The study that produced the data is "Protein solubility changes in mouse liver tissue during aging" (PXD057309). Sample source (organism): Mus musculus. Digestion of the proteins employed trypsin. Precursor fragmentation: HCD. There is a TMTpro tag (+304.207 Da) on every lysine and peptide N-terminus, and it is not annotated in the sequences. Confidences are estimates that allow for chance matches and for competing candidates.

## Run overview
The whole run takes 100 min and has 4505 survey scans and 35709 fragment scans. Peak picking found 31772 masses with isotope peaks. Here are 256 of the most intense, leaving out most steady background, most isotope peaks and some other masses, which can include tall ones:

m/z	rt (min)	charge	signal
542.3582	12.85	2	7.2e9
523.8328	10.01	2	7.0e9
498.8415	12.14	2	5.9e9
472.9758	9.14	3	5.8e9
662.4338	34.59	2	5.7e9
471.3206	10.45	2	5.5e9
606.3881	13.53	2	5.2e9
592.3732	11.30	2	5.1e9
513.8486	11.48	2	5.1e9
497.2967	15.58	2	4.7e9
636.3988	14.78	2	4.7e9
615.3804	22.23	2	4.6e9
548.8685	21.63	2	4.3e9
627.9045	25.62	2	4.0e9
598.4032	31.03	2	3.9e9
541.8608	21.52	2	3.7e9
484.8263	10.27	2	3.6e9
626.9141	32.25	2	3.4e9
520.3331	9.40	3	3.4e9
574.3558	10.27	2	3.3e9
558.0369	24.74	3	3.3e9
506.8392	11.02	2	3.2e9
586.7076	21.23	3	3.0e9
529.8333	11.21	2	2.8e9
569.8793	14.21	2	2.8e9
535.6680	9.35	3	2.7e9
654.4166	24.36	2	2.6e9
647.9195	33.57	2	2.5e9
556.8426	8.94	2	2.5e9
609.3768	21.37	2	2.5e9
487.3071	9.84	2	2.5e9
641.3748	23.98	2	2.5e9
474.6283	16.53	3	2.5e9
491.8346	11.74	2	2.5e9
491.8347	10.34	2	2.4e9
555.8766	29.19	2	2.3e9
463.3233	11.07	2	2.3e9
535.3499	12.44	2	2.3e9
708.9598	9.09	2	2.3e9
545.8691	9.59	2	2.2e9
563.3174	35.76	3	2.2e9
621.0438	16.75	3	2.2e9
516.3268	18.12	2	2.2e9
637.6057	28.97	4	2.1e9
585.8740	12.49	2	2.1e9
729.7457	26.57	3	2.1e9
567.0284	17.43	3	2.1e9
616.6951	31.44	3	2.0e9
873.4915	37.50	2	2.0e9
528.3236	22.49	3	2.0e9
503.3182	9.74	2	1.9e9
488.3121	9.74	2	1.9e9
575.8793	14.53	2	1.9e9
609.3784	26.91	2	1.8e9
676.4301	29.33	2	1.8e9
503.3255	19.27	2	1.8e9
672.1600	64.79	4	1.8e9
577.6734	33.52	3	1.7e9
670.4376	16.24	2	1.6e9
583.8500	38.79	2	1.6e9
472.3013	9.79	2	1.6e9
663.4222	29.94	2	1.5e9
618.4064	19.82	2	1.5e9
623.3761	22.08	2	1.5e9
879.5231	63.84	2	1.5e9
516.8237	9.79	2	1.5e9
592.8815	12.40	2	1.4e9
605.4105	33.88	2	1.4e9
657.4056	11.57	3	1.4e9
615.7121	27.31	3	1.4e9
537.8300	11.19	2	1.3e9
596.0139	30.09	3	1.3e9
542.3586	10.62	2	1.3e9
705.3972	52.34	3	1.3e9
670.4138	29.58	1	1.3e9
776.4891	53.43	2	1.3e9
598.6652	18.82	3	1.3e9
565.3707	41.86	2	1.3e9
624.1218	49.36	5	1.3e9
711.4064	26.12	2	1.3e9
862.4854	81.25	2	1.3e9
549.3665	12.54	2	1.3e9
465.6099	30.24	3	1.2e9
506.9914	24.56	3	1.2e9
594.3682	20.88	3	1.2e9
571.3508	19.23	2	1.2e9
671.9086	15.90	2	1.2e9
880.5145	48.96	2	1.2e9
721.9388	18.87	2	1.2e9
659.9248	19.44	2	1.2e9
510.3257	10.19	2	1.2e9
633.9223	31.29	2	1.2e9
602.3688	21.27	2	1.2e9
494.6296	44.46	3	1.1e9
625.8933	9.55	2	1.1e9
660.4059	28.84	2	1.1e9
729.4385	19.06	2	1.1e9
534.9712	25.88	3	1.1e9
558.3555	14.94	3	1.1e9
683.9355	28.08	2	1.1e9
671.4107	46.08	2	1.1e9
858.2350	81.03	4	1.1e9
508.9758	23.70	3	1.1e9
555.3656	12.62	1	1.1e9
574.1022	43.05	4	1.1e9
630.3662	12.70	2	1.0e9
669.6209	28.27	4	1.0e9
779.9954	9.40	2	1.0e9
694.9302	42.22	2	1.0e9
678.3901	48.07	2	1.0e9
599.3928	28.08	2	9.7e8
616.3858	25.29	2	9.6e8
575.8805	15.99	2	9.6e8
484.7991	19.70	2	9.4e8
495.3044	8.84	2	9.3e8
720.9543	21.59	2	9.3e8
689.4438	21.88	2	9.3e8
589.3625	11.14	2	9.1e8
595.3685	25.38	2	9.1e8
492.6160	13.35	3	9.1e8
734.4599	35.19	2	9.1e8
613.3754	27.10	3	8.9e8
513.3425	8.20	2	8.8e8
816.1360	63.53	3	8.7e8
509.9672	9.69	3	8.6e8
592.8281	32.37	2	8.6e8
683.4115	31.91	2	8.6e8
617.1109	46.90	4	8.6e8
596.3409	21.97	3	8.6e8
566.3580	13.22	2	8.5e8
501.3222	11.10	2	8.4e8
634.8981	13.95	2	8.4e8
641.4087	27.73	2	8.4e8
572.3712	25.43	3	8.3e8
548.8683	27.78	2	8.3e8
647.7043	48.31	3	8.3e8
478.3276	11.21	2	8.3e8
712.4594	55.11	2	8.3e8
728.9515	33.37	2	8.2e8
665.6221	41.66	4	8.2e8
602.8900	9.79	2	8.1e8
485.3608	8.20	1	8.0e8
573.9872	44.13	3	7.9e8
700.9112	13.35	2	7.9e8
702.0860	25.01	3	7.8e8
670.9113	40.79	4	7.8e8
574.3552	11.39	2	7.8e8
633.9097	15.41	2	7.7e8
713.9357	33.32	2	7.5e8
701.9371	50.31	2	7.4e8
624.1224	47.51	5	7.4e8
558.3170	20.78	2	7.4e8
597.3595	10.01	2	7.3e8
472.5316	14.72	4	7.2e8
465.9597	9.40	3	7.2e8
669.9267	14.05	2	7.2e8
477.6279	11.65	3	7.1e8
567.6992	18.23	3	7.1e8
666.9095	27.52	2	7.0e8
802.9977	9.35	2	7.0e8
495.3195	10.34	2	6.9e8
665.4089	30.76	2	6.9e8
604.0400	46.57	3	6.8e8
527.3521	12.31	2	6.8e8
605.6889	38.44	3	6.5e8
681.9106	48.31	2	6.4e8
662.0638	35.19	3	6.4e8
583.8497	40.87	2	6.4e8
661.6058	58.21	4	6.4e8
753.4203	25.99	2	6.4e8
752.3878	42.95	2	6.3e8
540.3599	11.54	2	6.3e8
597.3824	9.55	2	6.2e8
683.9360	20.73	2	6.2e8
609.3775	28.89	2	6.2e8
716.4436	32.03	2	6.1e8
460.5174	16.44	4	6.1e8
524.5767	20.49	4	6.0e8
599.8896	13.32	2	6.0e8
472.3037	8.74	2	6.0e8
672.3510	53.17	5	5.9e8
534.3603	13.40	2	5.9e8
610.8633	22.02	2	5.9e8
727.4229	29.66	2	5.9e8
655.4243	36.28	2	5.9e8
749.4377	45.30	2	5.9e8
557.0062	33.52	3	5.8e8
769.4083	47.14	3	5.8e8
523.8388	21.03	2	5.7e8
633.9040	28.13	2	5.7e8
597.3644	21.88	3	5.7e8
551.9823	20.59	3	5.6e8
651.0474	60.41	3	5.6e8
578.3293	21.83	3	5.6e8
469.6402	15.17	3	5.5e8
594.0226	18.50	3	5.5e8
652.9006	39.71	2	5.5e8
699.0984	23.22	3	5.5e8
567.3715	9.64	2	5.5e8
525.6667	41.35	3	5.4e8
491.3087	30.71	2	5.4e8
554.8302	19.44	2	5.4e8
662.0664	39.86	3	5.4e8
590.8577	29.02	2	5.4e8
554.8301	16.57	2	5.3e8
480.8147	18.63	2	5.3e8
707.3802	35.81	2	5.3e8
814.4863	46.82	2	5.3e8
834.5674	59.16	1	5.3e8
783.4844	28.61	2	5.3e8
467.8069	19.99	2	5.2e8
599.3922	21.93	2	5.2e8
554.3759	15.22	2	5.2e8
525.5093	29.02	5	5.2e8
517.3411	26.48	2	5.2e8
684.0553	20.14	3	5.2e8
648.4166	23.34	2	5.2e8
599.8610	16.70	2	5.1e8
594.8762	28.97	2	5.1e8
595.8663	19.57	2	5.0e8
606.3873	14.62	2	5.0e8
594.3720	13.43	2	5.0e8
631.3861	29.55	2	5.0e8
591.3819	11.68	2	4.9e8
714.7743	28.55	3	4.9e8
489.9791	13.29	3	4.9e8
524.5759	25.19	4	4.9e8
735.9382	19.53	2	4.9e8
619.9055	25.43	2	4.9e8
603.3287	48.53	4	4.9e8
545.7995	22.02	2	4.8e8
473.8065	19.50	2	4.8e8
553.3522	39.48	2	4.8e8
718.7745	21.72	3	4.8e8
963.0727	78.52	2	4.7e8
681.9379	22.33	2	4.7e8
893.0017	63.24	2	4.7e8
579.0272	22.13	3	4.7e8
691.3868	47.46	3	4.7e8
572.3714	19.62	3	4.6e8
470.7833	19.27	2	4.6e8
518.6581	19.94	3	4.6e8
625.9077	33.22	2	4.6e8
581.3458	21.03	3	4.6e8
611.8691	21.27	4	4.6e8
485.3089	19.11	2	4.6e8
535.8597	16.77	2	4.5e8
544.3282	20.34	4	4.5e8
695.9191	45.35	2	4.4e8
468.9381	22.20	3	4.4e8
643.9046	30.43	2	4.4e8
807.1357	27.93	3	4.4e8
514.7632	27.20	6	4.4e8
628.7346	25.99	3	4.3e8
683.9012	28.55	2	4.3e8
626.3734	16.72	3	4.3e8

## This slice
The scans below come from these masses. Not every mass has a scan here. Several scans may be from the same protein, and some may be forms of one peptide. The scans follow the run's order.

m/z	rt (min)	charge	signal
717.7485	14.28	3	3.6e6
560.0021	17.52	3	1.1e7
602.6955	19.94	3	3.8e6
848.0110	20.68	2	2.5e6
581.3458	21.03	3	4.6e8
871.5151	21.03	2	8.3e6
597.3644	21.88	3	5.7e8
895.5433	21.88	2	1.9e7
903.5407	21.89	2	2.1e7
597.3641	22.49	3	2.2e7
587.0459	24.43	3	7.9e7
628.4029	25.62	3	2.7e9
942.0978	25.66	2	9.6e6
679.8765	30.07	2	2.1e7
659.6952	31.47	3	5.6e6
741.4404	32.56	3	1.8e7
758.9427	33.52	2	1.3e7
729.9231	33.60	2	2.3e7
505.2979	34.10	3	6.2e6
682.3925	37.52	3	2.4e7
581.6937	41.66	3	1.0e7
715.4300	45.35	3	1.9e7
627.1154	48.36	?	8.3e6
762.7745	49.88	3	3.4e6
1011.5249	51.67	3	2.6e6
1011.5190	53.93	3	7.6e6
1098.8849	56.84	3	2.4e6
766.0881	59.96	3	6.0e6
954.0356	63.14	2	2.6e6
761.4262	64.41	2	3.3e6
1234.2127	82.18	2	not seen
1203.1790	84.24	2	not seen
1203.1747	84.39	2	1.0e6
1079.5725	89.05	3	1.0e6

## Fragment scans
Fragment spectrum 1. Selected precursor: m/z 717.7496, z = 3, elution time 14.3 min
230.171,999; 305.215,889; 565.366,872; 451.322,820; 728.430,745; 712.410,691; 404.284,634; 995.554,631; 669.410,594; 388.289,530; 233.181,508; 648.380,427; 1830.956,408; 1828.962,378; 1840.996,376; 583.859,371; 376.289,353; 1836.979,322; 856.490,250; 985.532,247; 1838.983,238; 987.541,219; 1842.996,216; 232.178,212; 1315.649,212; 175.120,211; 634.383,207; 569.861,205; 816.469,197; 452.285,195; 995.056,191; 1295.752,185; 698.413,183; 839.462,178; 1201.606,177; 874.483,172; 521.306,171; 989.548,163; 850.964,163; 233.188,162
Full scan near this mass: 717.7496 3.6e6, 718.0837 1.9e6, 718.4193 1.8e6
Fragment matches:
- whole tag, 305.215
- a1, 376.289
- b1, 404.284
- y1, 451.322
- y2, 565.366
- b5++, 583.859
- b6++, 648.380
- b7++, 712.410
- y3, 728.430
- y4-NH3, 839.462
- b9++, 850.964
- y4, 856.490
- y9++, 874.483
- y5, 985.532
- y7, 1201.606
- b6, 1295.752
- y8, 1315.649
ID: VKNSEEQYNK
Probability: 0.99
From: Exosome RNA helicase MTR4 (Mtrex, Q9CZU3)

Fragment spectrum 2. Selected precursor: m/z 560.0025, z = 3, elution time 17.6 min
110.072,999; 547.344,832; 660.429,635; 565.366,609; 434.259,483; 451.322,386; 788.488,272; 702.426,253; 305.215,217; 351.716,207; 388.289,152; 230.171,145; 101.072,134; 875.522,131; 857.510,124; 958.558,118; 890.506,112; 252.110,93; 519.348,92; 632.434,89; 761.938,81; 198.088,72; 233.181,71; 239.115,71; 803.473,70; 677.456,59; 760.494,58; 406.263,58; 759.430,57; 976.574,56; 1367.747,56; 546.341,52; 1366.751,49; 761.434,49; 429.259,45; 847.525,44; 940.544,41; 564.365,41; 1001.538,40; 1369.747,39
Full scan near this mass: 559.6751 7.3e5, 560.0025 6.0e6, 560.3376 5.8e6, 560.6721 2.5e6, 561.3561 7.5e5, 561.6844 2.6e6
Fragment matches:
- Imm-Q, 101.072
- Imm-H, 110.072
- internal TH, 239.115
- internal HN, 252.110
- whole tag, 305.215
- y3++, 351.716
- a1, 406.263
- b1, 434.259
- y1, 451.322
- a2, 519.348
- b2, 547.344
- y2, 565.366
- a3, 632.434
- b3, 660.429
- y3, 702.426
- a4, 760.494
- b4, 788.488
- y4, 803.473
- a5, 847.525
- b5-H2O, 857.510
- b5, 875.522
- y5, 890.506
- b6-H2O, 958.558
- b6, 976.574
- y6-NH3, 1001.538
ID: ELLQSTHNK
Probability: 0.99
From: Small ribosomal subunit protein mS29 (Dap3, Q9ER88)

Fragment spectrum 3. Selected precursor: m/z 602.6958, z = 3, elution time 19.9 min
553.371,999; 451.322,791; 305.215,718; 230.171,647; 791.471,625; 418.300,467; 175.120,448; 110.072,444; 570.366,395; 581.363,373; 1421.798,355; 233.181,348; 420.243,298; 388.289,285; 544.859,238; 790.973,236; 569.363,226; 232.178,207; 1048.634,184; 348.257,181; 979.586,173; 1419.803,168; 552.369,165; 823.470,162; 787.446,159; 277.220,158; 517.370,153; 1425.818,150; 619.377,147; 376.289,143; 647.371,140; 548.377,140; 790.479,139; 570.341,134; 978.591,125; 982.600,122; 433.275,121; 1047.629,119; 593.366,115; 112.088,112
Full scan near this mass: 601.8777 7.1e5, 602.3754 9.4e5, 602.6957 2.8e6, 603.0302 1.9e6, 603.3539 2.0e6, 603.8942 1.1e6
Fragment matches:
- whole tag, 305.215
- b1, 420.243
- y1, 451.322
- precursor-CH4SO+++, 581.363
- a3, 619.377
- b3, 647.371
ID: DINEM(ox)KK
Probability: 0.90
From: Solute carrier family 2, facilitated glucose transporter member 2 (Slc2a2, P14246)

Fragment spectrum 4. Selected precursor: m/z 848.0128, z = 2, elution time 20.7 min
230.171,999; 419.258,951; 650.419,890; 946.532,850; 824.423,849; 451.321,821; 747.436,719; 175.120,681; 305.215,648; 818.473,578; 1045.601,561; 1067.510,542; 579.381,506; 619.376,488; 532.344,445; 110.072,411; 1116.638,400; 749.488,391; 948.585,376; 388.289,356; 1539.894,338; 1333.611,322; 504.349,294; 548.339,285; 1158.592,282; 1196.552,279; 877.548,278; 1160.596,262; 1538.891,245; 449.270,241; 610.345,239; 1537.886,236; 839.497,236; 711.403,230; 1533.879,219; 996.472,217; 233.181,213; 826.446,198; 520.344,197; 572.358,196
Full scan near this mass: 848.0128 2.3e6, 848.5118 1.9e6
Fragment matches:
- whole tag, 305.215
- b1, 419.258
- y1, 451.321
- a2, 504.349
- b2, 532.344
- y2, 579.381
- b3, 619.376
- y3, 650.419
- b4, 747.436
- y4, 749.488
- b5, 818.473
- precursor-NH3++, 839.497
- y5, 877.548
- b6, 946.532
- y6, 948.585
- b7, 1045.601
- b8, 1116.638
ID: NLSQAQVAQK
Probability: 0.99
From: Nondiscriminating glutamyl-tRNA synthetase EARS2, mitochondrial (Ears2, Q9CXJ1)

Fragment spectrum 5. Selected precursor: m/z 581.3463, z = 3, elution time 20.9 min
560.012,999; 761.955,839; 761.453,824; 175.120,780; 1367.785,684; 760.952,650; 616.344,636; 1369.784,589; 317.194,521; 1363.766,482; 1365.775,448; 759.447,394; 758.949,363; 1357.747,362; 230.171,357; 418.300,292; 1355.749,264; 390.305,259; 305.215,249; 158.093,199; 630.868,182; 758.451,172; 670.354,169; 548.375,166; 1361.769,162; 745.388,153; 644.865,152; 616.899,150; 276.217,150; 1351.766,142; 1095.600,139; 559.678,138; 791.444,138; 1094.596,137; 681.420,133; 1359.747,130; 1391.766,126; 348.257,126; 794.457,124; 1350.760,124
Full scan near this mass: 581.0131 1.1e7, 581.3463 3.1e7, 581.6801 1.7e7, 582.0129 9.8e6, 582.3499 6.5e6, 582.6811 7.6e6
Fragment matches:
- y1-NH3, 158.093
- y1, 175.120
- whole tag, 305.215
- y3, 317.194
- a1, 390.305
- b1, 418.300
- precursor-CH4SO+++, 560.012
- y6, 616.344
- y7, 745.388
ID: LM(ox)KEGLEAAR
Probability: 0.99
From: Betaine--homocysteine S-methyltransferase 1 (Bhmt, O35490)

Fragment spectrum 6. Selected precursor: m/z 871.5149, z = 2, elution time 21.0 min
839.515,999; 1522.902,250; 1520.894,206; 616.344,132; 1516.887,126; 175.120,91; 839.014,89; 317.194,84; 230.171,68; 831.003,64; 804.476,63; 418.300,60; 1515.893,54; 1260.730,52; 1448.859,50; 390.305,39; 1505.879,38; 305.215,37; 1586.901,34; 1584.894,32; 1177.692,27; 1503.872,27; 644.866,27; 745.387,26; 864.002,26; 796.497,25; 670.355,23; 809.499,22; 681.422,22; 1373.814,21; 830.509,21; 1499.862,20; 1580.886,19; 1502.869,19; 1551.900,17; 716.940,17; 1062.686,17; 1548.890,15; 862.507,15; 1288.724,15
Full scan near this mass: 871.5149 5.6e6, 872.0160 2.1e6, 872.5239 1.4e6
Same neutral mass as scan 5, at another charge and at about the same time. Recurring here: scan 5's b1, y1, y3, y6 and y7.
Fragment matches:
- y1, 175.120
- whole tag, 305.215
- y3, 317.194
- a1, 390.305
- b1, 418.300
- y6, 616.344
- y7, 745.387
- precursor-CH4SO++, 839.515
- precursor-H2O++, 862.507
- b4-CH4SO, 1062.686
- y8, 1177.692
- y9-CH4SO, 1260.730
ID: LM(ox)KEGLEAAR
Probability: 0.99
From: Betaine--homocysteine S-methyltransferase 1 (Bhmt, O35490)

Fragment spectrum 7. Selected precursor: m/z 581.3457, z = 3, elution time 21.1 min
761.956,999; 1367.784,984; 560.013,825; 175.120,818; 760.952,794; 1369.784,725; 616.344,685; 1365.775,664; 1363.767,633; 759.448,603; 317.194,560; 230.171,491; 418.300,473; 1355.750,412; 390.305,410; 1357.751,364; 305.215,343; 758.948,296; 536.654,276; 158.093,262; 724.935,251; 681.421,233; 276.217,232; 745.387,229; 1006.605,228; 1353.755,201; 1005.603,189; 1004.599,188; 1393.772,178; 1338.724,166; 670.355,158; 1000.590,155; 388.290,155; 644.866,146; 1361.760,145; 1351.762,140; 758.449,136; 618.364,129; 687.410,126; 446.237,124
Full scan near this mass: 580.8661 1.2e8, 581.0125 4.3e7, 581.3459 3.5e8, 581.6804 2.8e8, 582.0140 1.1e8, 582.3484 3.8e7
The same neutral mass as scan 6, in a different charge state and at about the same time. The peaks in common include scan 6's b1, y1, y3, y6 and y7.
Fragment matches:
- y1-NH3, 158.093
- y1, 175.120
- whole tag, 305.215
- y3, 317.194
- a1, 390.305
- b1, 418.300
- y4, 446.237
- precursor-CH4SO+++, 560.013
- y6, 616.344
- y7, 745.387
ID: LM(ox)KEGLEAAR
Probability: 0.99
From: Betaine--homocysteine S-methyltransferase 1 (Bhmt, O35490)

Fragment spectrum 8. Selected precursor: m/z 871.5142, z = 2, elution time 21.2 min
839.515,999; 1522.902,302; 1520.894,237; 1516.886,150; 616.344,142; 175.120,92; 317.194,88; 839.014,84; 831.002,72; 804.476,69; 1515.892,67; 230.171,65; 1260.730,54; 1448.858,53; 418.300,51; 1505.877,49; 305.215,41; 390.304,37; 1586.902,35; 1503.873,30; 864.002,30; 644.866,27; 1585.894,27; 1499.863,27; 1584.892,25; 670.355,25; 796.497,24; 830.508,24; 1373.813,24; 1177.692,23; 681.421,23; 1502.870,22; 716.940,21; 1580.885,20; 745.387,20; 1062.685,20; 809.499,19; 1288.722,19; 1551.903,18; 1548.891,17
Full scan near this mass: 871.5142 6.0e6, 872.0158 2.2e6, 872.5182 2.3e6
The same precursor as scan 6 and at about the same time. The peaks in common include that scan's b1, y1, y3, y6, y7 and y8.
Fragment matches:
- y1, 175.120
- whole tag, 305.215
- y3, 317.194
- a1, 390.304
- b1, 418.300
- y6, 616.344
- y7, 745.387
- precursor-CH4SO++, 839.515
- b4-CH4SO, 1062.685
- y8, 1177.692
- y9-CH4SO, 1260.730
ID: LM(ox)KEGLEAAR
Probability: 0.90
From: Betaine--homocysteine S-methyltransferase 1 (Bhmt, O35490)

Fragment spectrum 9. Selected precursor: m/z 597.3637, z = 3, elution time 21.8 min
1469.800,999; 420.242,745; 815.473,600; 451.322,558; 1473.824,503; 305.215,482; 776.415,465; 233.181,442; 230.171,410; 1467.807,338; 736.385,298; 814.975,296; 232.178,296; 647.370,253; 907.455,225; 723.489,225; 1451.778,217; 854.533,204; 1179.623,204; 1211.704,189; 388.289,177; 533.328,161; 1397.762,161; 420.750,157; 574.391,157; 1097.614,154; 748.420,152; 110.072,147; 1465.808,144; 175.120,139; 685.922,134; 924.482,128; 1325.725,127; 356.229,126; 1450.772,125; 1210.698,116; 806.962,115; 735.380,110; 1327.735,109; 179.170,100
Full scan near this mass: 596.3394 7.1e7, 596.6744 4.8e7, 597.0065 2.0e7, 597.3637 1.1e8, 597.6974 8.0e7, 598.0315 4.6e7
Against scan 3, the neutral mass is about 16.00 Da lighter. Shared peaks include scan 3's b1, b3 and y1.
Fragment matches:
- whole tag, 305.215
- b1, 420.242
- y1, 451.322
- b2, 533.328
- b3, 647.370
- y6++, 685.922
- a4, 748.420
- b4, 776.415
- b5, 907.455
ID: DINEMKK
Probability: 0.99
From: Solute carrier family 2, facilitated glucose transporter member 2 (Slc2a2, P14246)

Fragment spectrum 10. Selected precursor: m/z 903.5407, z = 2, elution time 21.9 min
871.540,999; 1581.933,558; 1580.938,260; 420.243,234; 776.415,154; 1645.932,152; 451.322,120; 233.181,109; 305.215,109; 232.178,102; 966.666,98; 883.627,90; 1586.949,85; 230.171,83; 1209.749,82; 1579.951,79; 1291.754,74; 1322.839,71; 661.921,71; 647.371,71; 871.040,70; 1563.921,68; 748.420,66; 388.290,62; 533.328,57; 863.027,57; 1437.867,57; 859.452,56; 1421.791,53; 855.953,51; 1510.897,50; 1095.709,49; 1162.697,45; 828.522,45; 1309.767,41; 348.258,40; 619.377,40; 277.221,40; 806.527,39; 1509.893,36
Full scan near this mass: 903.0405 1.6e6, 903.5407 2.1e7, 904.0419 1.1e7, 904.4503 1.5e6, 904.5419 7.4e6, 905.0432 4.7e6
Same neutral mass as scan 3, in a different charge state, but 2 min later. Shared peaks include that scan's b1, b3 and y1.
Fragment matches:
- whole tag, 305.215
- b1, 420.243
- y1, 451.322
- b2, 533.328
- a3, 619.377
- b3, 647.371
- a4, 748.420
- b4, 776.415
- b5-CH4SO, 859.452
- precursor-CH4SO++, 871.540
- y2, 883.627
- y3-CH4SO, 966.666
- y4-CH4SO, 1095.709
- y5-CH4SO, 1209.749
- b6-CH4SO, 1291.754
- y6-CH4SO, 1322.839
ID: DINEM(ox)KK
Probability: 0.99
From: Solute carrier family 2, facilitated glucose transporter member 2 (Slc2a2, P14246)

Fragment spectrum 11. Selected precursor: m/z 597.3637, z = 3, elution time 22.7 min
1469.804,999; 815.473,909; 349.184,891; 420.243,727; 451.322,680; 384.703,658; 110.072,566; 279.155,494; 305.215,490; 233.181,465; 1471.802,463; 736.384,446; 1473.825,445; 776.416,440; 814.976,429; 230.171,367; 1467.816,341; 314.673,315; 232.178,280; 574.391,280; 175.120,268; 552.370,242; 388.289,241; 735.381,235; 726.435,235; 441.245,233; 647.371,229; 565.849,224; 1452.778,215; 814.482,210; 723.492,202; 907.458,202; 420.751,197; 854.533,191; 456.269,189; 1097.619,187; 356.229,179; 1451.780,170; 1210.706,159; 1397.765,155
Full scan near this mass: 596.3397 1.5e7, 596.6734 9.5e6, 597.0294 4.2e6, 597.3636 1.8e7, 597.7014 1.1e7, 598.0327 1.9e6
The same precursor as scan 9. The peaks in common include scan 9's b1, b3, b4, b5 and y1.
Fragment matches:
- whole tag, 305.215
- b1, 420.243
- y1, 451.322
- b3, 647.371
- b4, 776.416
- b5, 907.458
ID: DINEMKK
Probability: 0.99
From: Solute carrier family 2, facilitated glucose transporter member 2 (Slc2a2, P14246)

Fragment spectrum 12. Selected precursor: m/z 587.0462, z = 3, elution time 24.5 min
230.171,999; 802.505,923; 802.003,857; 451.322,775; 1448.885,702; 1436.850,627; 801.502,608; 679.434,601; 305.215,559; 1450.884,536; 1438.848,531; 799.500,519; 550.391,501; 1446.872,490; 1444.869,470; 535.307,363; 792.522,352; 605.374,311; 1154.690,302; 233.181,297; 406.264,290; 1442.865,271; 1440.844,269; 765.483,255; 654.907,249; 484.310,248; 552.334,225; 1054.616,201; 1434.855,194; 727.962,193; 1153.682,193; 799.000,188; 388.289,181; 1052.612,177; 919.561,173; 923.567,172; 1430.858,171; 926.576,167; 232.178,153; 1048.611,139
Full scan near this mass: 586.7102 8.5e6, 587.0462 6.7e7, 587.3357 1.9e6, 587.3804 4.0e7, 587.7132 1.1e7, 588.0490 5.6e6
Fragment matches:
- whole tag, 305.215
- b1, 406.264
- y1, 451.322
- b3++, 484.310
- b2, 535.307
- y2, 550.391
- b5++, 605.374
- b6++, 654.907
- y3, 679.434
- y4, 792.522
ID: TEKIEVK
Probability: 0.99
From: Large ribosomal subunit protein mL39 (Mrpl39, Q9JKF7)

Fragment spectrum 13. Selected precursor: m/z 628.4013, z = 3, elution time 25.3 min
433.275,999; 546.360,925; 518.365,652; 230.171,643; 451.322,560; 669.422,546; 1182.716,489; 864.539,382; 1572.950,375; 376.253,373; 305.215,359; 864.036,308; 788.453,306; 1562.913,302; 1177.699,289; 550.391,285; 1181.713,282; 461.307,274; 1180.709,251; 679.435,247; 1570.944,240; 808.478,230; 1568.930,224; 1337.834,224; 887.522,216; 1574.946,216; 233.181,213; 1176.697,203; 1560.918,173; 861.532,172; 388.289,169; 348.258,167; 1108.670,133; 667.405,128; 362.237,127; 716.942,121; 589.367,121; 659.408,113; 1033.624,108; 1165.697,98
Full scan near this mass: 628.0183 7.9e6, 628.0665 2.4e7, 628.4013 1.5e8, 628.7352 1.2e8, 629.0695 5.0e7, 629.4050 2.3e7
Fragment matches:
- whole tag, 305.215
- a1, 348.258
- b1, 376.253
- b2, 433.275
- y1, 451.322
- a3, 518.365
- b3, 546.360
- y2, 550.391
- internal PKE, 659.408
- b7++, 667.405
- y6++, 669.422
- y3, 679.435
- b8++, 716.942
- internal PKEE, 788.453
- y4, 808.478
- internal PKEEV, 887.522
- y6, 1337.834
ID: AGIPKEEVK
Probability: 0.99
From: Acetyl-CoA acetyltransferase, mitochondrial (Acat1, Q8QZT1)

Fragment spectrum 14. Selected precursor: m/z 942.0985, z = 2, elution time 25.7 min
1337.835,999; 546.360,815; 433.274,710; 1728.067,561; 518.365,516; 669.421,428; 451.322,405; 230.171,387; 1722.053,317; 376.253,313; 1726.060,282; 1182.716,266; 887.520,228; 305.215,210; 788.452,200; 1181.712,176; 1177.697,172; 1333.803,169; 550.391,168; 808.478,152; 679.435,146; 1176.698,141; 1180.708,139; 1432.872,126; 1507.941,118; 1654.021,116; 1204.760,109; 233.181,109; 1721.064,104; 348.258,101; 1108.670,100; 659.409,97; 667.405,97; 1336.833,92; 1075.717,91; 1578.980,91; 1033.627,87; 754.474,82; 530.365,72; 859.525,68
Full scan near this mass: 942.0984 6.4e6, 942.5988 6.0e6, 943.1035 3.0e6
The same neutral mass as scan 13, at another charge and at about the same time. Shared peaks include scan 13's b3, b7++, y1, y2, y3, y4, y6 and y6++.
Fragment matches:
- whole tag, 305.215
- a1, 348.258
- b1, 376.253
- b2, 433.274
- y1, 451.322
- a3, 518.365
- internal PK, 530.365
- b3, 546.360
- y2, 550.391
- internal PKE, 659.409
- b7++, 667.405
- y6++, 669.421
- y3, 679.435
- y8++, 754.474
- internal PKEE, 788.452
- y4, 808.478
- internal PKEEV, 887.520
- b5, 1075.717
- b6, 1204.760
- b7, 1333.803
- y6, 1337.835
- b8, 1432.872
- y8, 1507.941
ID: AGIPKEEVK
Probability: 0.99
From: Acetyl-CoA acetyltransferase, mitochondrial (Acat1, Q8QZT1)

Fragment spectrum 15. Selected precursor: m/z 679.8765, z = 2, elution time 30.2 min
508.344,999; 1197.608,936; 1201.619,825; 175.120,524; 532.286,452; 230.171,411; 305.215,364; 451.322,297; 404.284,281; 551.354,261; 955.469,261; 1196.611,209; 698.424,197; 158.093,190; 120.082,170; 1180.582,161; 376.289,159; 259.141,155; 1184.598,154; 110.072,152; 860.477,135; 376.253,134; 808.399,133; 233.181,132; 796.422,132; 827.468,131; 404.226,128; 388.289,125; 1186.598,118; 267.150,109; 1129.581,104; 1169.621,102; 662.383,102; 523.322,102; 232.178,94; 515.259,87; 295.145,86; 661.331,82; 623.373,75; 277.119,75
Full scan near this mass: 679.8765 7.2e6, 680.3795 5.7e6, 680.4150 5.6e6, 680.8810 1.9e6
Fragment matches:
- Imm-F, 120.082
- y1-NH3, 158.093
- y1, 175.120
- y2-NH3, 259.141
- whole tag, 305.215
- a1, 376.289
- y4, 404.226
- b1, 404.284
- y5-NH3, 515.259
- y5, 532.286
- b2, 551.354
- y6, 661.331
- b3, 698.424
- y7, 808.399
- b4, 827.468
- y8, 955.469
ID: VFFEQGATR
Probability: 0.99
From: Ceruloplasmin (Cp, Q61147)

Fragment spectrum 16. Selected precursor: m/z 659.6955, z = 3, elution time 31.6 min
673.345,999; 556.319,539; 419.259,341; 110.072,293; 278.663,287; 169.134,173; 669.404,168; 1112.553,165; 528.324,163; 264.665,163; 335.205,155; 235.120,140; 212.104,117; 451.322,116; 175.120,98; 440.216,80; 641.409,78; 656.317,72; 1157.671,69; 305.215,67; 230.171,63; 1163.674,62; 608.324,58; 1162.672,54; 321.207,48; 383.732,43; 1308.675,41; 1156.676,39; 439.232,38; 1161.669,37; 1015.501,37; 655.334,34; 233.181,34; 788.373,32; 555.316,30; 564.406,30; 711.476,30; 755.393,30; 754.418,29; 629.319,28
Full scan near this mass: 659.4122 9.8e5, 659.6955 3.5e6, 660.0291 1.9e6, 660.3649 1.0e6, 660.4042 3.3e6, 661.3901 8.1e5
Fragment matches:
- Imm-H, 110.072
- y1, 175.120
- internal PN, 212.104
- internal PH, 235.120
- b2++, 278.663
- whole tag, 305.215
- b3++, 335.205
- b4++, 383.732
- b1, 419.259
- y3, 439.232
- internal PNLD, 440.216
- a2, 528.324
- b2, 556.319
- a3, 641.409
- y5-H2O, 655.334
- y5-NH3, 656.317
- b3, 669.404
- y5, 673.345
- y6, 788.373
- y8, 1015.501
- y9, 1112.553
- y11, 1308.675
ID: NHLPVPNLDPHTYR
Probability: 0.99
From: Sulfite oxidase, mitochondrial (Suox, Q8R086)

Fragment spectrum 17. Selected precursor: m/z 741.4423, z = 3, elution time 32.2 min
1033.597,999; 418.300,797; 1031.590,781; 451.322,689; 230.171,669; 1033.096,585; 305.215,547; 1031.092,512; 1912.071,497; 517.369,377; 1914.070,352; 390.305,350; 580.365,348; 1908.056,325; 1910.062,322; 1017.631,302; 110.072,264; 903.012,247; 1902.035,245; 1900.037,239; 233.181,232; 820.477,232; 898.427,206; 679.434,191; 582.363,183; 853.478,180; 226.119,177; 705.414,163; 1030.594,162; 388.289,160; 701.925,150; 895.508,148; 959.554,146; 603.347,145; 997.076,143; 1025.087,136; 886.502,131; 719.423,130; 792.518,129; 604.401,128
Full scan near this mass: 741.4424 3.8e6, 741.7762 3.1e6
Fragment matches:
- whole tag, 305.215
- a1, 390.305
- b1, 418.300
- y1, 451.322
- b2, 517.369
- y2, 580.365
- b8++, 603.347
- b3, 604.401
- y3, 679.434
- y9++, 701.925
- y4, 792.518
- b5, 820.477
- y12++, 853.478
- b13++, 886.502
- y13++, 903.012
- y6, 1017.631
ID: LVSSETQRPQLVEK
Probability: 0.99
From: Nondiscriminating glutamyl-tRNA synthetase EARS2, mitochondrial (Ears2, Q9CXJ1)

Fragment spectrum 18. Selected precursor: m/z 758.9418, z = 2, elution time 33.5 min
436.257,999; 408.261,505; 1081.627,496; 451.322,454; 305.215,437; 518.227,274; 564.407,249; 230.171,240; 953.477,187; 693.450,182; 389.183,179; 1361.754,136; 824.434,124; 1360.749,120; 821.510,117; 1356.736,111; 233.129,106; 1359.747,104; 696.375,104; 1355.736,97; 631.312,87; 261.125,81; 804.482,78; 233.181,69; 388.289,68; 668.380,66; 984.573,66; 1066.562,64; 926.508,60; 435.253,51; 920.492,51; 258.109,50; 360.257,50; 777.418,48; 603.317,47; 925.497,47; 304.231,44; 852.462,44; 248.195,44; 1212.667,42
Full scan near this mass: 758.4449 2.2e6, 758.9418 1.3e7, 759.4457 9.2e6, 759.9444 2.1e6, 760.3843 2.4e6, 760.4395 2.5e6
Fragment matches:
- internal PY-CO, 233.129
- internal QE, 258.109
- internal PY, 261.125
- whole tag, 305.215
- internal PYQ, 389.183
- a1, 408.261
- b1, 436.257
- y1, 451.322
- internal PYQE, 518.227
- y2, 564.407
- internal PYQEI, 631.312
- a3, 668.380
- y3, 693.450
- b3, 696.375
- y4-NH3, 804.482
- y4, 821.510
- b4, 824.434
- b5, 953.477
- y5, 984.573
- b6, 1066.562
- y6, 1081.627
ID: MPYQEIK
Probability: 0.99
From: Protein diaphanous homolog 1 (Diaph1, O08808)

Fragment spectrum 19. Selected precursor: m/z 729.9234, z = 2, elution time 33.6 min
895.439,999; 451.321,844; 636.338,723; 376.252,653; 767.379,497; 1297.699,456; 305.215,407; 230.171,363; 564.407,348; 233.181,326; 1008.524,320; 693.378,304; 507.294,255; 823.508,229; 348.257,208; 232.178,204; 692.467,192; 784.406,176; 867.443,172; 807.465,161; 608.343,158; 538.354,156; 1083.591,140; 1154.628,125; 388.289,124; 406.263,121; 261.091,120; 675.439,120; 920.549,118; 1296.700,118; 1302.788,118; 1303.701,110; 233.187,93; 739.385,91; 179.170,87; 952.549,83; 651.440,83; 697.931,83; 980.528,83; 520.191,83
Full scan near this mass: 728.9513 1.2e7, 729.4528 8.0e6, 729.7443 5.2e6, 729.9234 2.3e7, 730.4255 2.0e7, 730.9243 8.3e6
Fragment matches:
- internal ME, 261.091
- whole tag, 305.215
- a1, 348.257
- b1, 376.252
- y1, 451.321
- b2, 507.294
- internal MEMQ, 520.191
- y2, 564.407
- a3, 608.343
- b3, 636.338
- y3-NH3, 675.439
- y3, 692.467
- a4, 739.385
- b4, 767.379
- y4, 823.508
- a5, 867.443
- b5, 895.439
- y5, 952.549
- a6, 980.528
- b6, 1008.524
- y6, 1083.591
ID: AMEMQIK
Probability: 0.99
From: Serine/threonine-protein kinase TAO3 (Taok3, Q8BYC6)

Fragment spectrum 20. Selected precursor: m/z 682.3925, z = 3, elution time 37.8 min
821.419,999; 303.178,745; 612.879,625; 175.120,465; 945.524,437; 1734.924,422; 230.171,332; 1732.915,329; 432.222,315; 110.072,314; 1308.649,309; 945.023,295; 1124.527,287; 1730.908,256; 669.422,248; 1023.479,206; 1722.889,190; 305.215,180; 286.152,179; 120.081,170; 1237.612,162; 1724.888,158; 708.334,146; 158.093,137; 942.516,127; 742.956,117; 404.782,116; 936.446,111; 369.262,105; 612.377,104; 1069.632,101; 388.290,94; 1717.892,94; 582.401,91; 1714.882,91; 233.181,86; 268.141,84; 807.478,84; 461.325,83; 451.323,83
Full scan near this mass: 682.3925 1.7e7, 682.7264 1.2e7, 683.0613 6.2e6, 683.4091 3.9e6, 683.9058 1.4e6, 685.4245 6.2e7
Fragment matches:
- Imm-F, 120.081
- y1-NH3, 158.093
- y1, 175.120
- y2-NH3, 286.152
- y2, 303.178
- whole tag, 305.215
- b1++, 369.262
- b2++, 404.782
- y3, 432.222
- b3++, 461.325
- b6++, 612.879
- b7++, 669.422
- y5, 708.334
- b8++, 742.956
- b9++, 807.478
- y6, 821.419
- y7, 936.446
- y8, 1023.479
- y9, 1124.527
- y10, 1237.612
- y11, 1308.649
ID: KALTSDIFEEQR
Probability: 0.99
From: Ribosyldihydronicotinamide dehydrogenase [quinone] (Nqo2, Q9JI75)

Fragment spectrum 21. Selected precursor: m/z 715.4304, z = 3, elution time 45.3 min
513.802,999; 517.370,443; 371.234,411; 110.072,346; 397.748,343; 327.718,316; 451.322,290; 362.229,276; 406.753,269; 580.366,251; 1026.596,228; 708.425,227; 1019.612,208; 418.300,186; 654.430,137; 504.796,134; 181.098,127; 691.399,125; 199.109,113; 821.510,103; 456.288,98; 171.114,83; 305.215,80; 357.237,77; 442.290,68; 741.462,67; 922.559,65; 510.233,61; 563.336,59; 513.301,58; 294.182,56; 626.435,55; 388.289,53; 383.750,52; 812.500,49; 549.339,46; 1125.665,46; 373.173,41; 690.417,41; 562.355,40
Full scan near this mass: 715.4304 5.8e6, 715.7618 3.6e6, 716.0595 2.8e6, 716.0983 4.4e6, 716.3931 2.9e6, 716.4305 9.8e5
Fragment matches:
- Imm-H, 110.072
- internal AV, 171.114
- internal PT-H2O, 181.098
- internal PT, 199.109
- whole tag, 305.215
- b3++, 327.718
- b4-H2O++, 362.229
- b4++, 371.234
- internal SAVD, 373.173
- b5-H2O++, 397.748
- b5++, 406.753
- b1, 418.300
- y1, 451.322
- b6++, 456.288
- b7-H2O++, 504.796
- b7++, 513.802
- b2, 517.370
- y2-H2O, 562.355
- b8++, 563.336
- y2, 580.366
- a3, 626.435
- b3, 654.430
- y3-H2O, 690.417
- y3-NH3, 691.399
- y3, 708.425
- b4, 741.462
- b5, 812.500
- y4, 821.510
- y5, 922.559
- y6, 1019.612
- b7, 1026.596
- b8, 1125.665
ID: LVHSAVDVPTIQEK
Probability: 0.99
From: Zinc finger MYND domain-containing protein 11 (Zmynd11, Q8R5C8)

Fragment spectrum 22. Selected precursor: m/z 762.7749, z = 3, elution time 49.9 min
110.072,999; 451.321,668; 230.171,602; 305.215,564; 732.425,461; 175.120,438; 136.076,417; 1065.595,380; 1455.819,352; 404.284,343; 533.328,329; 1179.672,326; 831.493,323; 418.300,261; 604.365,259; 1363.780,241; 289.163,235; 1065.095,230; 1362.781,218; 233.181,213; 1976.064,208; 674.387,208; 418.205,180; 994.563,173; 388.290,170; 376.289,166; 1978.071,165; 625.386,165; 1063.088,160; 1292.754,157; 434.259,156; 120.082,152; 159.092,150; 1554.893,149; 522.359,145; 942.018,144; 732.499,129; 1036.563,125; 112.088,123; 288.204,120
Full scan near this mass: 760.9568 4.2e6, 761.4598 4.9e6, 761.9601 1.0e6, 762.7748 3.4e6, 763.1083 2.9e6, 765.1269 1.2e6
Fragment matches:
- Imm-R-NH3, 112.088
- Imm-Y, 136.076
- y1, 175.120
- y3, 289.163
- whole tag, 305.215
- a1, 376.289
- b1, 404.284
- y4, 418.205
- b2, 533.328
- b3, 604.365
- b4, 732.425
- b5, 831.493
- y14++, 942.018
- b6, 994.563
- y8, 1179.672
- y9, 1292.754
- y10, 1455.819
- y11, 1554.893
ID: VEAQVYILSKEEGGR
Probability: 0.99
From: Elongation factor Tu, mitochondrial (Tufm, Q8BFR5)

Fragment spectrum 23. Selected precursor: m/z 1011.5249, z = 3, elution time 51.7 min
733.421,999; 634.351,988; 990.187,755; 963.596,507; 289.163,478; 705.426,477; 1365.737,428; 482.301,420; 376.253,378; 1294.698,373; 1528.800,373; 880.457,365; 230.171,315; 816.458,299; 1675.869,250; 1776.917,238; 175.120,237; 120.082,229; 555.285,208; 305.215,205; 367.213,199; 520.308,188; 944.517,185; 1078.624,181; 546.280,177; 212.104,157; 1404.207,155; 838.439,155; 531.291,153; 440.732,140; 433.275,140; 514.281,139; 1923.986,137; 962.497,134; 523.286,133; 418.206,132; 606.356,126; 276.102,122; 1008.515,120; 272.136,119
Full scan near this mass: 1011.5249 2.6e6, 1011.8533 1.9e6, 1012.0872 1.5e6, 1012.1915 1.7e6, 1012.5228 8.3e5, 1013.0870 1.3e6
Fragment matches:
- Imm-F, 120.082
- y1, 175.120
- y2-NH3, 272.136
- internal M(ox)Q, 276.102
- y2, 289.163
- whole tag, 305.215
- b1, 376.253
- y3, 418.206
- b2, 433.275
- y5++, 482.301
- b3, 520.308
- y4, 531.291
- a4, 606.356
- b4, 634.351
- a5, 705.426
- b5, 733.421
- b6-CH4SO, 816.458
- y11++, 838.439
- b6, 880.457
- b7-CH4SO, 944.517
- y13++, 962.497
- y5, 963.596
- precursor-CH4SO+++, 990.187
- b7, 1008.515
- y6, 1078.624
- y8, 1294.698
- y9, 1365.737
- y10, 1528.800
- y11, 1675.869
- y12, 1776.917
- y13, 1923.986
ID: AGSNVM(ox)QTFTFYASEDKLENR
Probability: 0.99
From: Betaine--homocysteine S-methyltransferase 1 (Bhmt, O35490)

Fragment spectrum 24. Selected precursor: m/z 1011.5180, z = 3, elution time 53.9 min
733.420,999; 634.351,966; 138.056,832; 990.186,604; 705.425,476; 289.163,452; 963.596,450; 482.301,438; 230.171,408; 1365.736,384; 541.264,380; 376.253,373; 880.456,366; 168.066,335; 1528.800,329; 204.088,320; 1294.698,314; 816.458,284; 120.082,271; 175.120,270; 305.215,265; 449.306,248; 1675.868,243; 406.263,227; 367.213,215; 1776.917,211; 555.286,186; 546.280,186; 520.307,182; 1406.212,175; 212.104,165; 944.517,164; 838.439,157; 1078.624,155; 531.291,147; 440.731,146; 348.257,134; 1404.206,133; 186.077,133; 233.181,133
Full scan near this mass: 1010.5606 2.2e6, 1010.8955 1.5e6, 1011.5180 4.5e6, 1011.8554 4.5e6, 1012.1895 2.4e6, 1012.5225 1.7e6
Same precursor as scan 23, but 2 min later. Shared peaks include scan 23's y5++, y6, y8, y9, y10, y11, y11++ and y12.
Fragment matches:
- Imm-F, 120.082
- y1, 175.120
- y2, 289.163
- whole tag, 305.215
- a1, 348.257
- b1, 376.253
- y5++, 482.301
- b3, 520.307
- y4, 531.291
- b4, 634.351
- a5, 705.425
- b5, 733.420
- b6-CH4SO, 816.458
- y11++, 838.439
- b6, 880.456
- b7-CH4SO, 944.517
- y5, 963.596
- precursor-CH4SO+++, 990.186
- y6, 1078.624
- y8, 1294.698
- y9, 1365.736
- y10, 1528.800
- y11, 1675.868
- y12, 1776.917
ID: AGSNVM(ox)QTFTFYASEDKLENR
Probability: 0.99
From: Betaine--homocysteine S-methyltransferase 1 (Bhmt, O35490)

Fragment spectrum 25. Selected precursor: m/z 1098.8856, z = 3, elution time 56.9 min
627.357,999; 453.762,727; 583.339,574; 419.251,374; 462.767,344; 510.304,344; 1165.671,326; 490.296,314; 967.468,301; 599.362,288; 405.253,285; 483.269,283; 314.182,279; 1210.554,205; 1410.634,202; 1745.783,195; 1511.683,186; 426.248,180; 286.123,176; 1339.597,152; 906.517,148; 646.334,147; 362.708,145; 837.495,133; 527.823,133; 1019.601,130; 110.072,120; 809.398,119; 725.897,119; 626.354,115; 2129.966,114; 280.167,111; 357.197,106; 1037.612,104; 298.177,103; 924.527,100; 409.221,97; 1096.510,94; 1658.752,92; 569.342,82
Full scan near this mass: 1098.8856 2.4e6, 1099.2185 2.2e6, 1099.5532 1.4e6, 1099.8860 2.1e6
Fragment matches:
- Imm-H, 110.072
- internal PLS-H2O, 280.167
- internal PMG, 286.123
- internal PLS, 298.177
- b3++, 314.182
- b4++, 362.708
- y4-NH3, 409.221
- b5++, 419.251
- y4, 426.248
- b6-H2O++, 453.762
- b6++, 462.767
- y5, 483.269
- b2, 490.296
- b7-H2O++, 510.304
- b8++, 583.339
- a3, 599.362
- b3, 627.357
- y6, 646.334
- b11++, 725.897
- y7, 809.398
- b5, 837.495
- b6-H2O, 906.517
- b6, 924.527
- y9, 967.468
- b7-H2O, 1019.601
- b7, 1037.612
- y10, 1096.510
- b8, 1165.671
- y11, 1210.554
- y12, 1339.597
- y13, 1410.634
- y14, 1511.683
- y15, 1658.752
- y16, 1745.783
- y20, 2129.966
ID: GQHPLSIQPMGVSFTAENEGTYYGPPGR
Probability: 0.99
From: Ceruloplasmin (Cp, Q61147)

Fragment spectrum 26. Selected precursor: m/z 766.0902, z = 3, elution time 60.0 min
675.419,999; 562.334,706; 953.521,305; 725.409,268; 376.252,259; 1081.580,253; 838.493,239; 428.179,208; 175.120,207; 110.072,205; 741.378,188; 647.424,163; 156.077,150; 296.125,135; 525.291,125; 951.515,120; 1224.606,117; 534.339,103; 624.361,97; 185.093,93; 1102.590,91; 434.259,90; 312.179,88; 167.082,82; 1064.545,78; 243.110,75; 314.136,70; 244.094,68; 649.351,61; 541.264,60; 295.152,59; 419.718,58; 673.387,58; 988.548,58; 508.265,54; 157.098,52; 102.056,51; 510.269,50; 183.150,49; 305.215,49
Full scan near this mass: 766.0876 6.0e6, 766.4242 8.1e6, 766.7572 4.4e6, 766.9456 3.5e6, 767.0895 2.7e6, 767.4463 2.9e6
Fragment matches:
- Imm-E, 102.056
- Imm-H, 110.072
- internal PS-CO, 157.098
- internal PS-H2O, 167.082
- y1, 175.120
- internal PS, 185.093
- internal EN, 244.094
- y2-NH3, 295.152
- internal PSE-H2O, 296.125
- whole tag, 305.215
- y2, 312.179
- internal PSE, 314.136
- b1, 376.252
- internal PSEN, 428.179
- y4-NH3, 508.265
- y4, 525.291
- a2, 534.339
- internal PSENI, 541.264
- b2, 562.334
- y5, 624.361
- a3, 647.424
- b3, 675.419
- y6, 725.409
- y7, 838.493
- y8, 953.521
- b6, 988.548
- y9-NH3, 1064.545
- y9, 1081.580
- b7, 1102.590
ID: AWIPSENIQDITVNVHR
Probability: 0.99
From: Zinc finger MYND domain-containing protein 11 (Zmynd11, Q8R5C8)

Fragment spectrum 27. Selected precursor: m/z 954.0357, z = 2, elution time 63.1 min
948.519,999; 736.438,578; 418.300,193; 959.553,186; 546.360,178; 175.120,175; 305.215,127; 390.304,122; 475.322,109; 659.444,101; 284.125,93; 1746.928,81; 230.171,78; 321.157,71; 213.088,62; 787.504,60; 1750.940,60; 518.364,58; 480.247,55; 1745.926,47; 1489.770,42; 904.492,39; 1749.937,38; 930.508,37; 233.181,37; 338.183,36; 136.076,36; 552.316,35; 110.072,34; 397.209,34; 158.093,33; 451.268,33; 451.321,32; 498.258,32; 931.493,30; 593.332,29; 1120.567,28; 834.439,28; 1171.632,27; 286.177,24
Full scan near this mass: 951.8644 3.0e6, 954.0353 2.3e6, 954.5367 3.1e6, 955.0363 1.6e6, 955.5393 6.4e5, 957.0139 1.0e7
Fragment matches:
- Imm-Y, 136.076
- y1-NH3, 158.093
- y1, 175.120
- internal DP, 213.088
- internal PDA, 284.125
- internal ALT, 286.177
- whole tag, 305.215
- y2-NH3, 321.157
- y2, 338.183
- a1, 390.304
- internal PDAL, 397.209
- b1, 418.300
- y3, 451.268
- b2, 475.322
- internal PDALT, 498.258
- a3, 518.364
- b3, 546.360
- y4, 552.316
- b4, 659.444
- y6, 736.438
- b5, 787.504
- y7-NH3, 834.439
- y8-H2O, 930.508
- y8-NH3, 931.493
- y8, 948.519
- b7, 959.553
- y10, 1120.567
- b9, 1171.632
- y14, 1489.770
ID: LGALQGDPDALTLYR
Probability: 0.99
From: Vacuolar protein sorting-associated protein 18 homolog (Vps18, Q8R307)

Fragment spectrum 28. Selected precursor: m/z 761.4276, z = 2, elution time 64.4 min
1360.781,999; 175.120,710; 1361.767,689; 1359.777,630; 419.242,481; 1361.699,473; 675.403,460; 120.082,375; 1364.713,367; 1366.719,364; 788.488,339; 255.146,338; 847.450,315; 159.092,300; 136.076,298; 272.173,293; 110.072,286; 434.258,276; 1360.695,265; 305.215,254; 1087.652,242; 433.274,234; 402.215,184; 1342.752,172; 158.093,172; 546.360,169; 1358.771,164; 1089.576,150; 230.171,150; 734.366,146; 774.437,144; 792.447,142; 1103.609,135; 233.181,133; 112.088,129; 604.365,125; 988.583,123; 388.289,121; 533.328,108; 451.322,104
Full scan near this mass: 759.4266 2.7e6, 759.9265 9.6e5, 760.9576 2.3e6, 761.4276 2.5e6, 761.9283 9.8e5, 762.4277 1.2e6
Fragment matches:
- Imm-R-NH3, 112.088
- Imm-F, 120.082
- y1-NH3, 158.093
- Imm-W, 159.092
- y1, 175.120
- y2-NH3, 255.146
- y2, 272.173
- whole tag, 305.215
- y3-NH3, 402.215
- y3, 419.242
- b1, 433.274
- b2, 546.360
- b3, 675.403
- y5, 734.366
- b4, 788.488
- y6, 847.450
- y8, 1089.576
- b6, 1103.609
ID: QLEIWEFPR
Probability: 0.99
From: Double-stranded RNA-specific adenosine deaminase (Adar, Q99MU3)
Probable second peptide in the scan: EVATSVQLTLR, 2+, precursor 760.96. Ions: b2 533.328, b3 604.365, b5 792.447, y9 988.583, y10 1087.652

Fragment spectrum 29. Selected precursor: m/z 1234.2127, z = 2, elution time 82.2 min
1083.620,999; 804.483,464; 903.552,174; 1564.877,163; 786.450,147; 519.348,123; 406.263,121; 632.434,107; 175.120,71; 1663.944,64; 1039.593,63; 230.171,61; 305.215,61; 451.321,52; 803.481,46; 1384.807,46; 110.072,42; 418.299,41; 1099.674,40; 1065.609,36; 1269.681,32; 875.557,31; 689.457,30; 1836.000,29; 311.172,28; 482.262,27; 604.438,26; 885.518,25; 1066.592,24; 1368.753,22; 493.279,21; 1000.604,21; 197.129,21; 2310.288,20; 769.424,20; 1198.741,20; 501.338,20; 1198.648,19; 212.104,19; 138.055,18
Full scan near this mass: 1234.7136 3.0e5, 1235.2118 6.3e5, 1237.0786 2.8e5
Fragment matches:
- y1, 175.120
- internal VP, 197.129
- internal PN, 212.104
- whole tag, 305.215
- internal VPN, 311.172
- b1, 406.263
- internal PVVAD, 482.262
- b2-H2O, 501.338
- b2, 519.348
- a3, 604.438
- b3, 632.434
- b4, 689.457
- y7-NH3, 769.424
- y7, 786.450
- b5, 804.483
- a6, 875.557
- y8, 885.518
- b6, 903.552
- b7, 1000.604
- y10-H2O, 1065.609
- y10-NH3, 1066.592
- y10, 1083.620
- b8, 1099.674
- y11, 1198.648
- b9, 1198.741
- y12, 1269.681
- y13, 1368.753
- b11, 1384.807
- y15, 1564.877
- y16, 1663.944
- y18, 1836.000
ID: TLLGDVPVVADPTVPNVTVTR
Probability: 0.99
From: Rho GDP-dissociation inhibitor 2 (Arhgdib, Q61599)

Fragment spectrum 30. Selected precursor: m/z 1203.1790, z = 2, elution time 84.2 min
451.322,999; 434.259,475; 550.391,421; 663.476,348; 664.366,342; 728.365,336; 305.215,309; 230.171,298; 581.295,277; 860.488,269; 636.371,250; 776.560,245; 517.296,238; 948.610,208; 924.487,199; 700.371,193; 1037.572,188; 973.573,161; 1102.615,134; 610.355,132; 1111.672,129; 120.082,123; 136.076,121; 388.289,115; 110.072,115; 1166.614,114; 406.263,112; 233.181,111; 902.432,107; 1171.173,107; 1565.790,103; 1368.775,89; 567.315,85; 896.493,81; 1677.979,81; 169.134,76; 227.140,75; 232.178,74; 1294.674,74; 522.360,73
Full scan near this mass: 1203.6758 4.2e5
Fragment matches:
- Imm-F, 120.082
- Imm-Y, 136.076
- whole tag, 305.215
- a1, 406.263
- b1, 434.259
- y1, 451.322
- b2-CH4SO, 517.296
- y2, 550.391
- internal PVIEQ, 567.315
- b2, 581.295
- y3, 663.476
- b3-CH4SO, 664.366
- a3, 700.371
- b3, 728.365
- y4, 776.560
- b5-CH4SO, 860.488
- a5, 896.493
- b5, 924.487
- y6, 948.610
- b6-CH4SO, 973.573
- b6, 1037.572
- b7-CH4SO, 1102.615
- y7, 1111.672
- b7, 1166.614
- precursor-CH4SO++, 1171.173
- b8, 1294.674
- y9, 1368.775
- b11-CH4SO, 1565.790
- y12, 1677.979
ID: EM(ox)FPVIEQYGDILVK
Probability: 0.99
From: Cytochrome P450 3A11 (Cyp3a11, Q64459) (or a close relative)

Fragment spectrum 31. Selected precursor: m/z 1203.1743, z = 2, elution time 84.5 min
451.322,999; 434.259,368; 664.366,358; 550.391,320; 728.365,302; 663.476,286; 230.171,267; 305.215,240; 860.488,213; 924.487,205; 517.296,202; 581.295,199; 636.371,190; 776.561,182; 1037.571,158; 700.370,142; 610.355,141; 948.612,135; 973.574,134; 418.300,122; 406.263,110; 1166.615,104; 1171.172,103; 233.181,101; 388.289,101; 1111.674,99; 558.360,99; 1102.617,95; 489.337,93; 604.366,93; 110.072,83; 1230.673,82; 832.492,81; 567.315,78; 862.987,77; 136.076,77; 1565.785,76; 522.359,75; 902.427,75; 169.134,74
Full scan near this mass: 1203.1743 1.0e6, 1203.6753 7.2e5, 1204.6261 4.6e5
The same precursor as scan 30 and at about the same time. Recurring here: that scan's b6, b7, y1, y2, y3, y4, y6 and y7.
Fragment matches:
- Imm-Y, 136.076
- whole tag, 305.215
- a1, 406.263
- b1, 434.259
- y1, 451.322
- b2-CH4SO, 517.296
- y2, 550.391
- internal PVIEQ, 567.315
- b2, 581.295
- y3, 663.476
- b3-CH4SO, 664.366
- a3, 700.370
- b3, 728.365
- y4, 776.561
- b5-CH4SO, 860.488
- b5, 924.487
- y6, 948.612
- b6-CH4SO, 973.574
- b6, 1037.571
- b7-CH4SO, 1102.617
- y7, 1111.674
- b7, 1166.615
- precursor-CH4SO++, 1171.172
- b8-CH4SO, 1230.673
- b11-CH4SO, 1565.785
ID: EM(ox)FPVIEQYGDILVK
Probability: 0.99
From: Cytochrome P450 3A11 (Cyp3a11, Q64459) (or a close relative)

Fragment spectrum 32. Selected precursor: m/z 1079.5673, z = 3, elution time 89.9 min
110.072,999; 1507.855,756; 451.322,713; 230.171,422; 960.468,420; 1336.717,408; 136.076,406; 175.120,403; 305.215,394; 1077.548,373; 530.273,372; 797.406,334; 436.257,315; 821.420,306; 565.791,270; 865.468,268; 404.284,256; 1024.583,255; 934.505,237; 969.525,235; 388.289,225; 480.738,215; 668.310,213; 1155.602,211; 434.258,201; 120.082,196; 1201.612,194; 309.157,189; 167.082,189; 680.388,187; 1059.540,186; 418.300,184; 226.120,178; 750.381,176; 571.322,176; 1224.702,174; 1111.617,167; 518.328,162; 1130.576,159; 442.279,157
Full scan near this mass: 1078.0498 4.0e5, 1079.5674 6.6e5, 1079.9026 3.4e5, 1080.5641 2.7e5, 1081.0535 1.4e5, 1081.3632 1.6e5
Fragment matches:
- Imm-H, 110.072
- Imm-Y, 136.076
- y1, 175.120
- whole tag, 305.215
- internal PNP, 309.157
- b1, 434.258
- b4, 797.406
- b5, 960.468
- y9, 1024.583
- b6, 1059.540
- y10, 1111.617
- b7, 1130.576
- b8, 1201.612
- y11, 1224.702
- y14, 1507.855
ID: EAEYYVAAVYEHPSVLSPNPLELVSR
Probability: 0.90
From: Biotinidase (Btd, Q8CIF4)

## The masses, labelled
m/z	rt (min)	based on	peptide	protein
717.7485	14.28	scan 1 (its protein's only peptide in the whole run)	VKNSEEQYNK	Mtrex (rests on one peptide)
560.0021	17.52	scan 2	ELLQSTHNK	Dap3
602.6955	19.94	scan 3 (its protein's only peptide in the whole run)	DINEM(ox)KK	Slc2a2 (rests on one peptide)
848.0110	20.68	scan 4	NLSQAQVAQK	Ears2
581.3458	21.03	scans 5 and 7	LM(ox)KEGLEAAR	Bhmt
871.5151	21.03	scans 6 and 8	LM(ox)KEGLEAAR	Bhmt
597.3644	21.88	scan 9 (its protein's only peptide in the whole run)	DINEMKK	Slc2a2 (rests on one peptide)
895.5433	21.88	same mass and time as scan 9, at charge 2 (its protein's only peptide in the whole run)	DINEMKK	Slc2a2 (rests on one peptide)
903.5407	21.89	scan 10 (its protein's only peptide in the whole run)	DINEM(ox)KK	Slc2a2 (rests on one peptide)
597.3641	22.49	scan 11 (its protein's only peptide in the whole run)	DINEMKK	Slc2a2 (rests on one peptide)
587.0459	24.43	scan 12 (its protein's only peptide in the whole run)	TEKIEVK	Mrpl39 (rests on one peptide)
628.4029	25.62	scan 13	AGIPKEEVK	Acat1
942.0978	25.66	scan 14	AGIPKEEVK	Acat1
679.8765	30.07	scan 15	VFFEQGATR	Cp
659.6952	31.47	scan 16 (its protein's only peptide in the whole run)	NHLPVPNLDPHTYR	Suox (rests on one peptide)
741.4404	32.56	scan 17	LVSSETQRPQLVEK	Ears2
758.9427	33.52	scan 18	MPYQEIK	Diaph1
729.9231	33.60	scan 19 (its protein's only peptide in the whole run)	AMEMQIK	Taok3 (rests on one peptide)
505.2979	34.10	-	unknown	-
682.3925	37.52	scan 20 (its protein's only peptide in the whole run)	KALTSDIFEEQR	Nqo2 (rests on one peptide)
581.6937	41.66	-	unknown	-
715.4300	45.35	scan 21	LVHSAVDVPTIQEK	Zmynd11
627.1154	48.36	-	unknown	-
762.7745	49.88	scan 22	VEAQVYILSKEEGGR	Tufm
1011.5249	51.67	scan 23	AGSNVM(ox)QTFTFYASEDKLENR	Bhmt
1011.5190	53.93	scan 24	AGSNVM(ox)QTFTFYASEDKLENR	Bhmt
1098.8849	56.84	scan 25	GQHPLSIQPMGVSFTAENEGTYYGPPGR	Cp
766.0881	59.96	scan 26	AWIPSENIQDITVNVHR	Zmynd11
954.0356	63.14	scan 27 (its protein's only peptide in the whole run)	LGALQGDPDALTLYR	Vps18 (rests on one peptide)
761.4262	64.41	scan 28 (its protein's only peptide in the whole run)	QLEIWEFPR	Adar (rests on one peptide)
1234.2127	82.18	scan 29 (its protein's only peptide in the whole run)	TLLGDVPVVADPTVPNVTVTR	Arhgdib (rests on one peptide)
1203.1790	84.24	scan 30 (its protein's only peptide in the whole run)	EM(ox)FPVIEQYGDILVK	Cyp3a11 (or a close relative) (rests on one peptide)
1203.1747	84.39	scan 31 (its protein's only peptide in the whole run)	EM(ox)FPVIEQYGDILVK	Cyp3a11 (or a close relative) (rests on one peptide)
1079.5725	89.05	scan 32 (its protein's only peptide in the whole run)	EAEYYVAAVYEHPSVLSPNPLELVSR	Btd (rests on one peptide)

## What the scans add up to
- Scans 4 and 17: 2 peptides of Nondiscriminating glutamyl-tRNA synthetase EARS2, mitochondrial (Ears2, Q9CXJ1). These scans cover residues 169-178 and 362-375 of its 523 residues.
- Scans 5, 6, 7, 8, 23 and 24: 2 peptides of Betaine--homocysteine S-methyltransferase 1 (Bhmt, O35490). These scans cover residues 66-86 and 230-239 of its 407 residues.
- Scans 15 and 25: 2 peptides of Ceruloplasmin (Cp, Q61147). These scans cover residues 406-414 and 468-495 of its 1061 residues.
- Scans 21 and 26: 2 peptides of Zinc finger MYND domain-containing protein 11 (Zmynd11, Q8R5C8). These scans cover residues 191-204 and 318-334 of its 602 residues.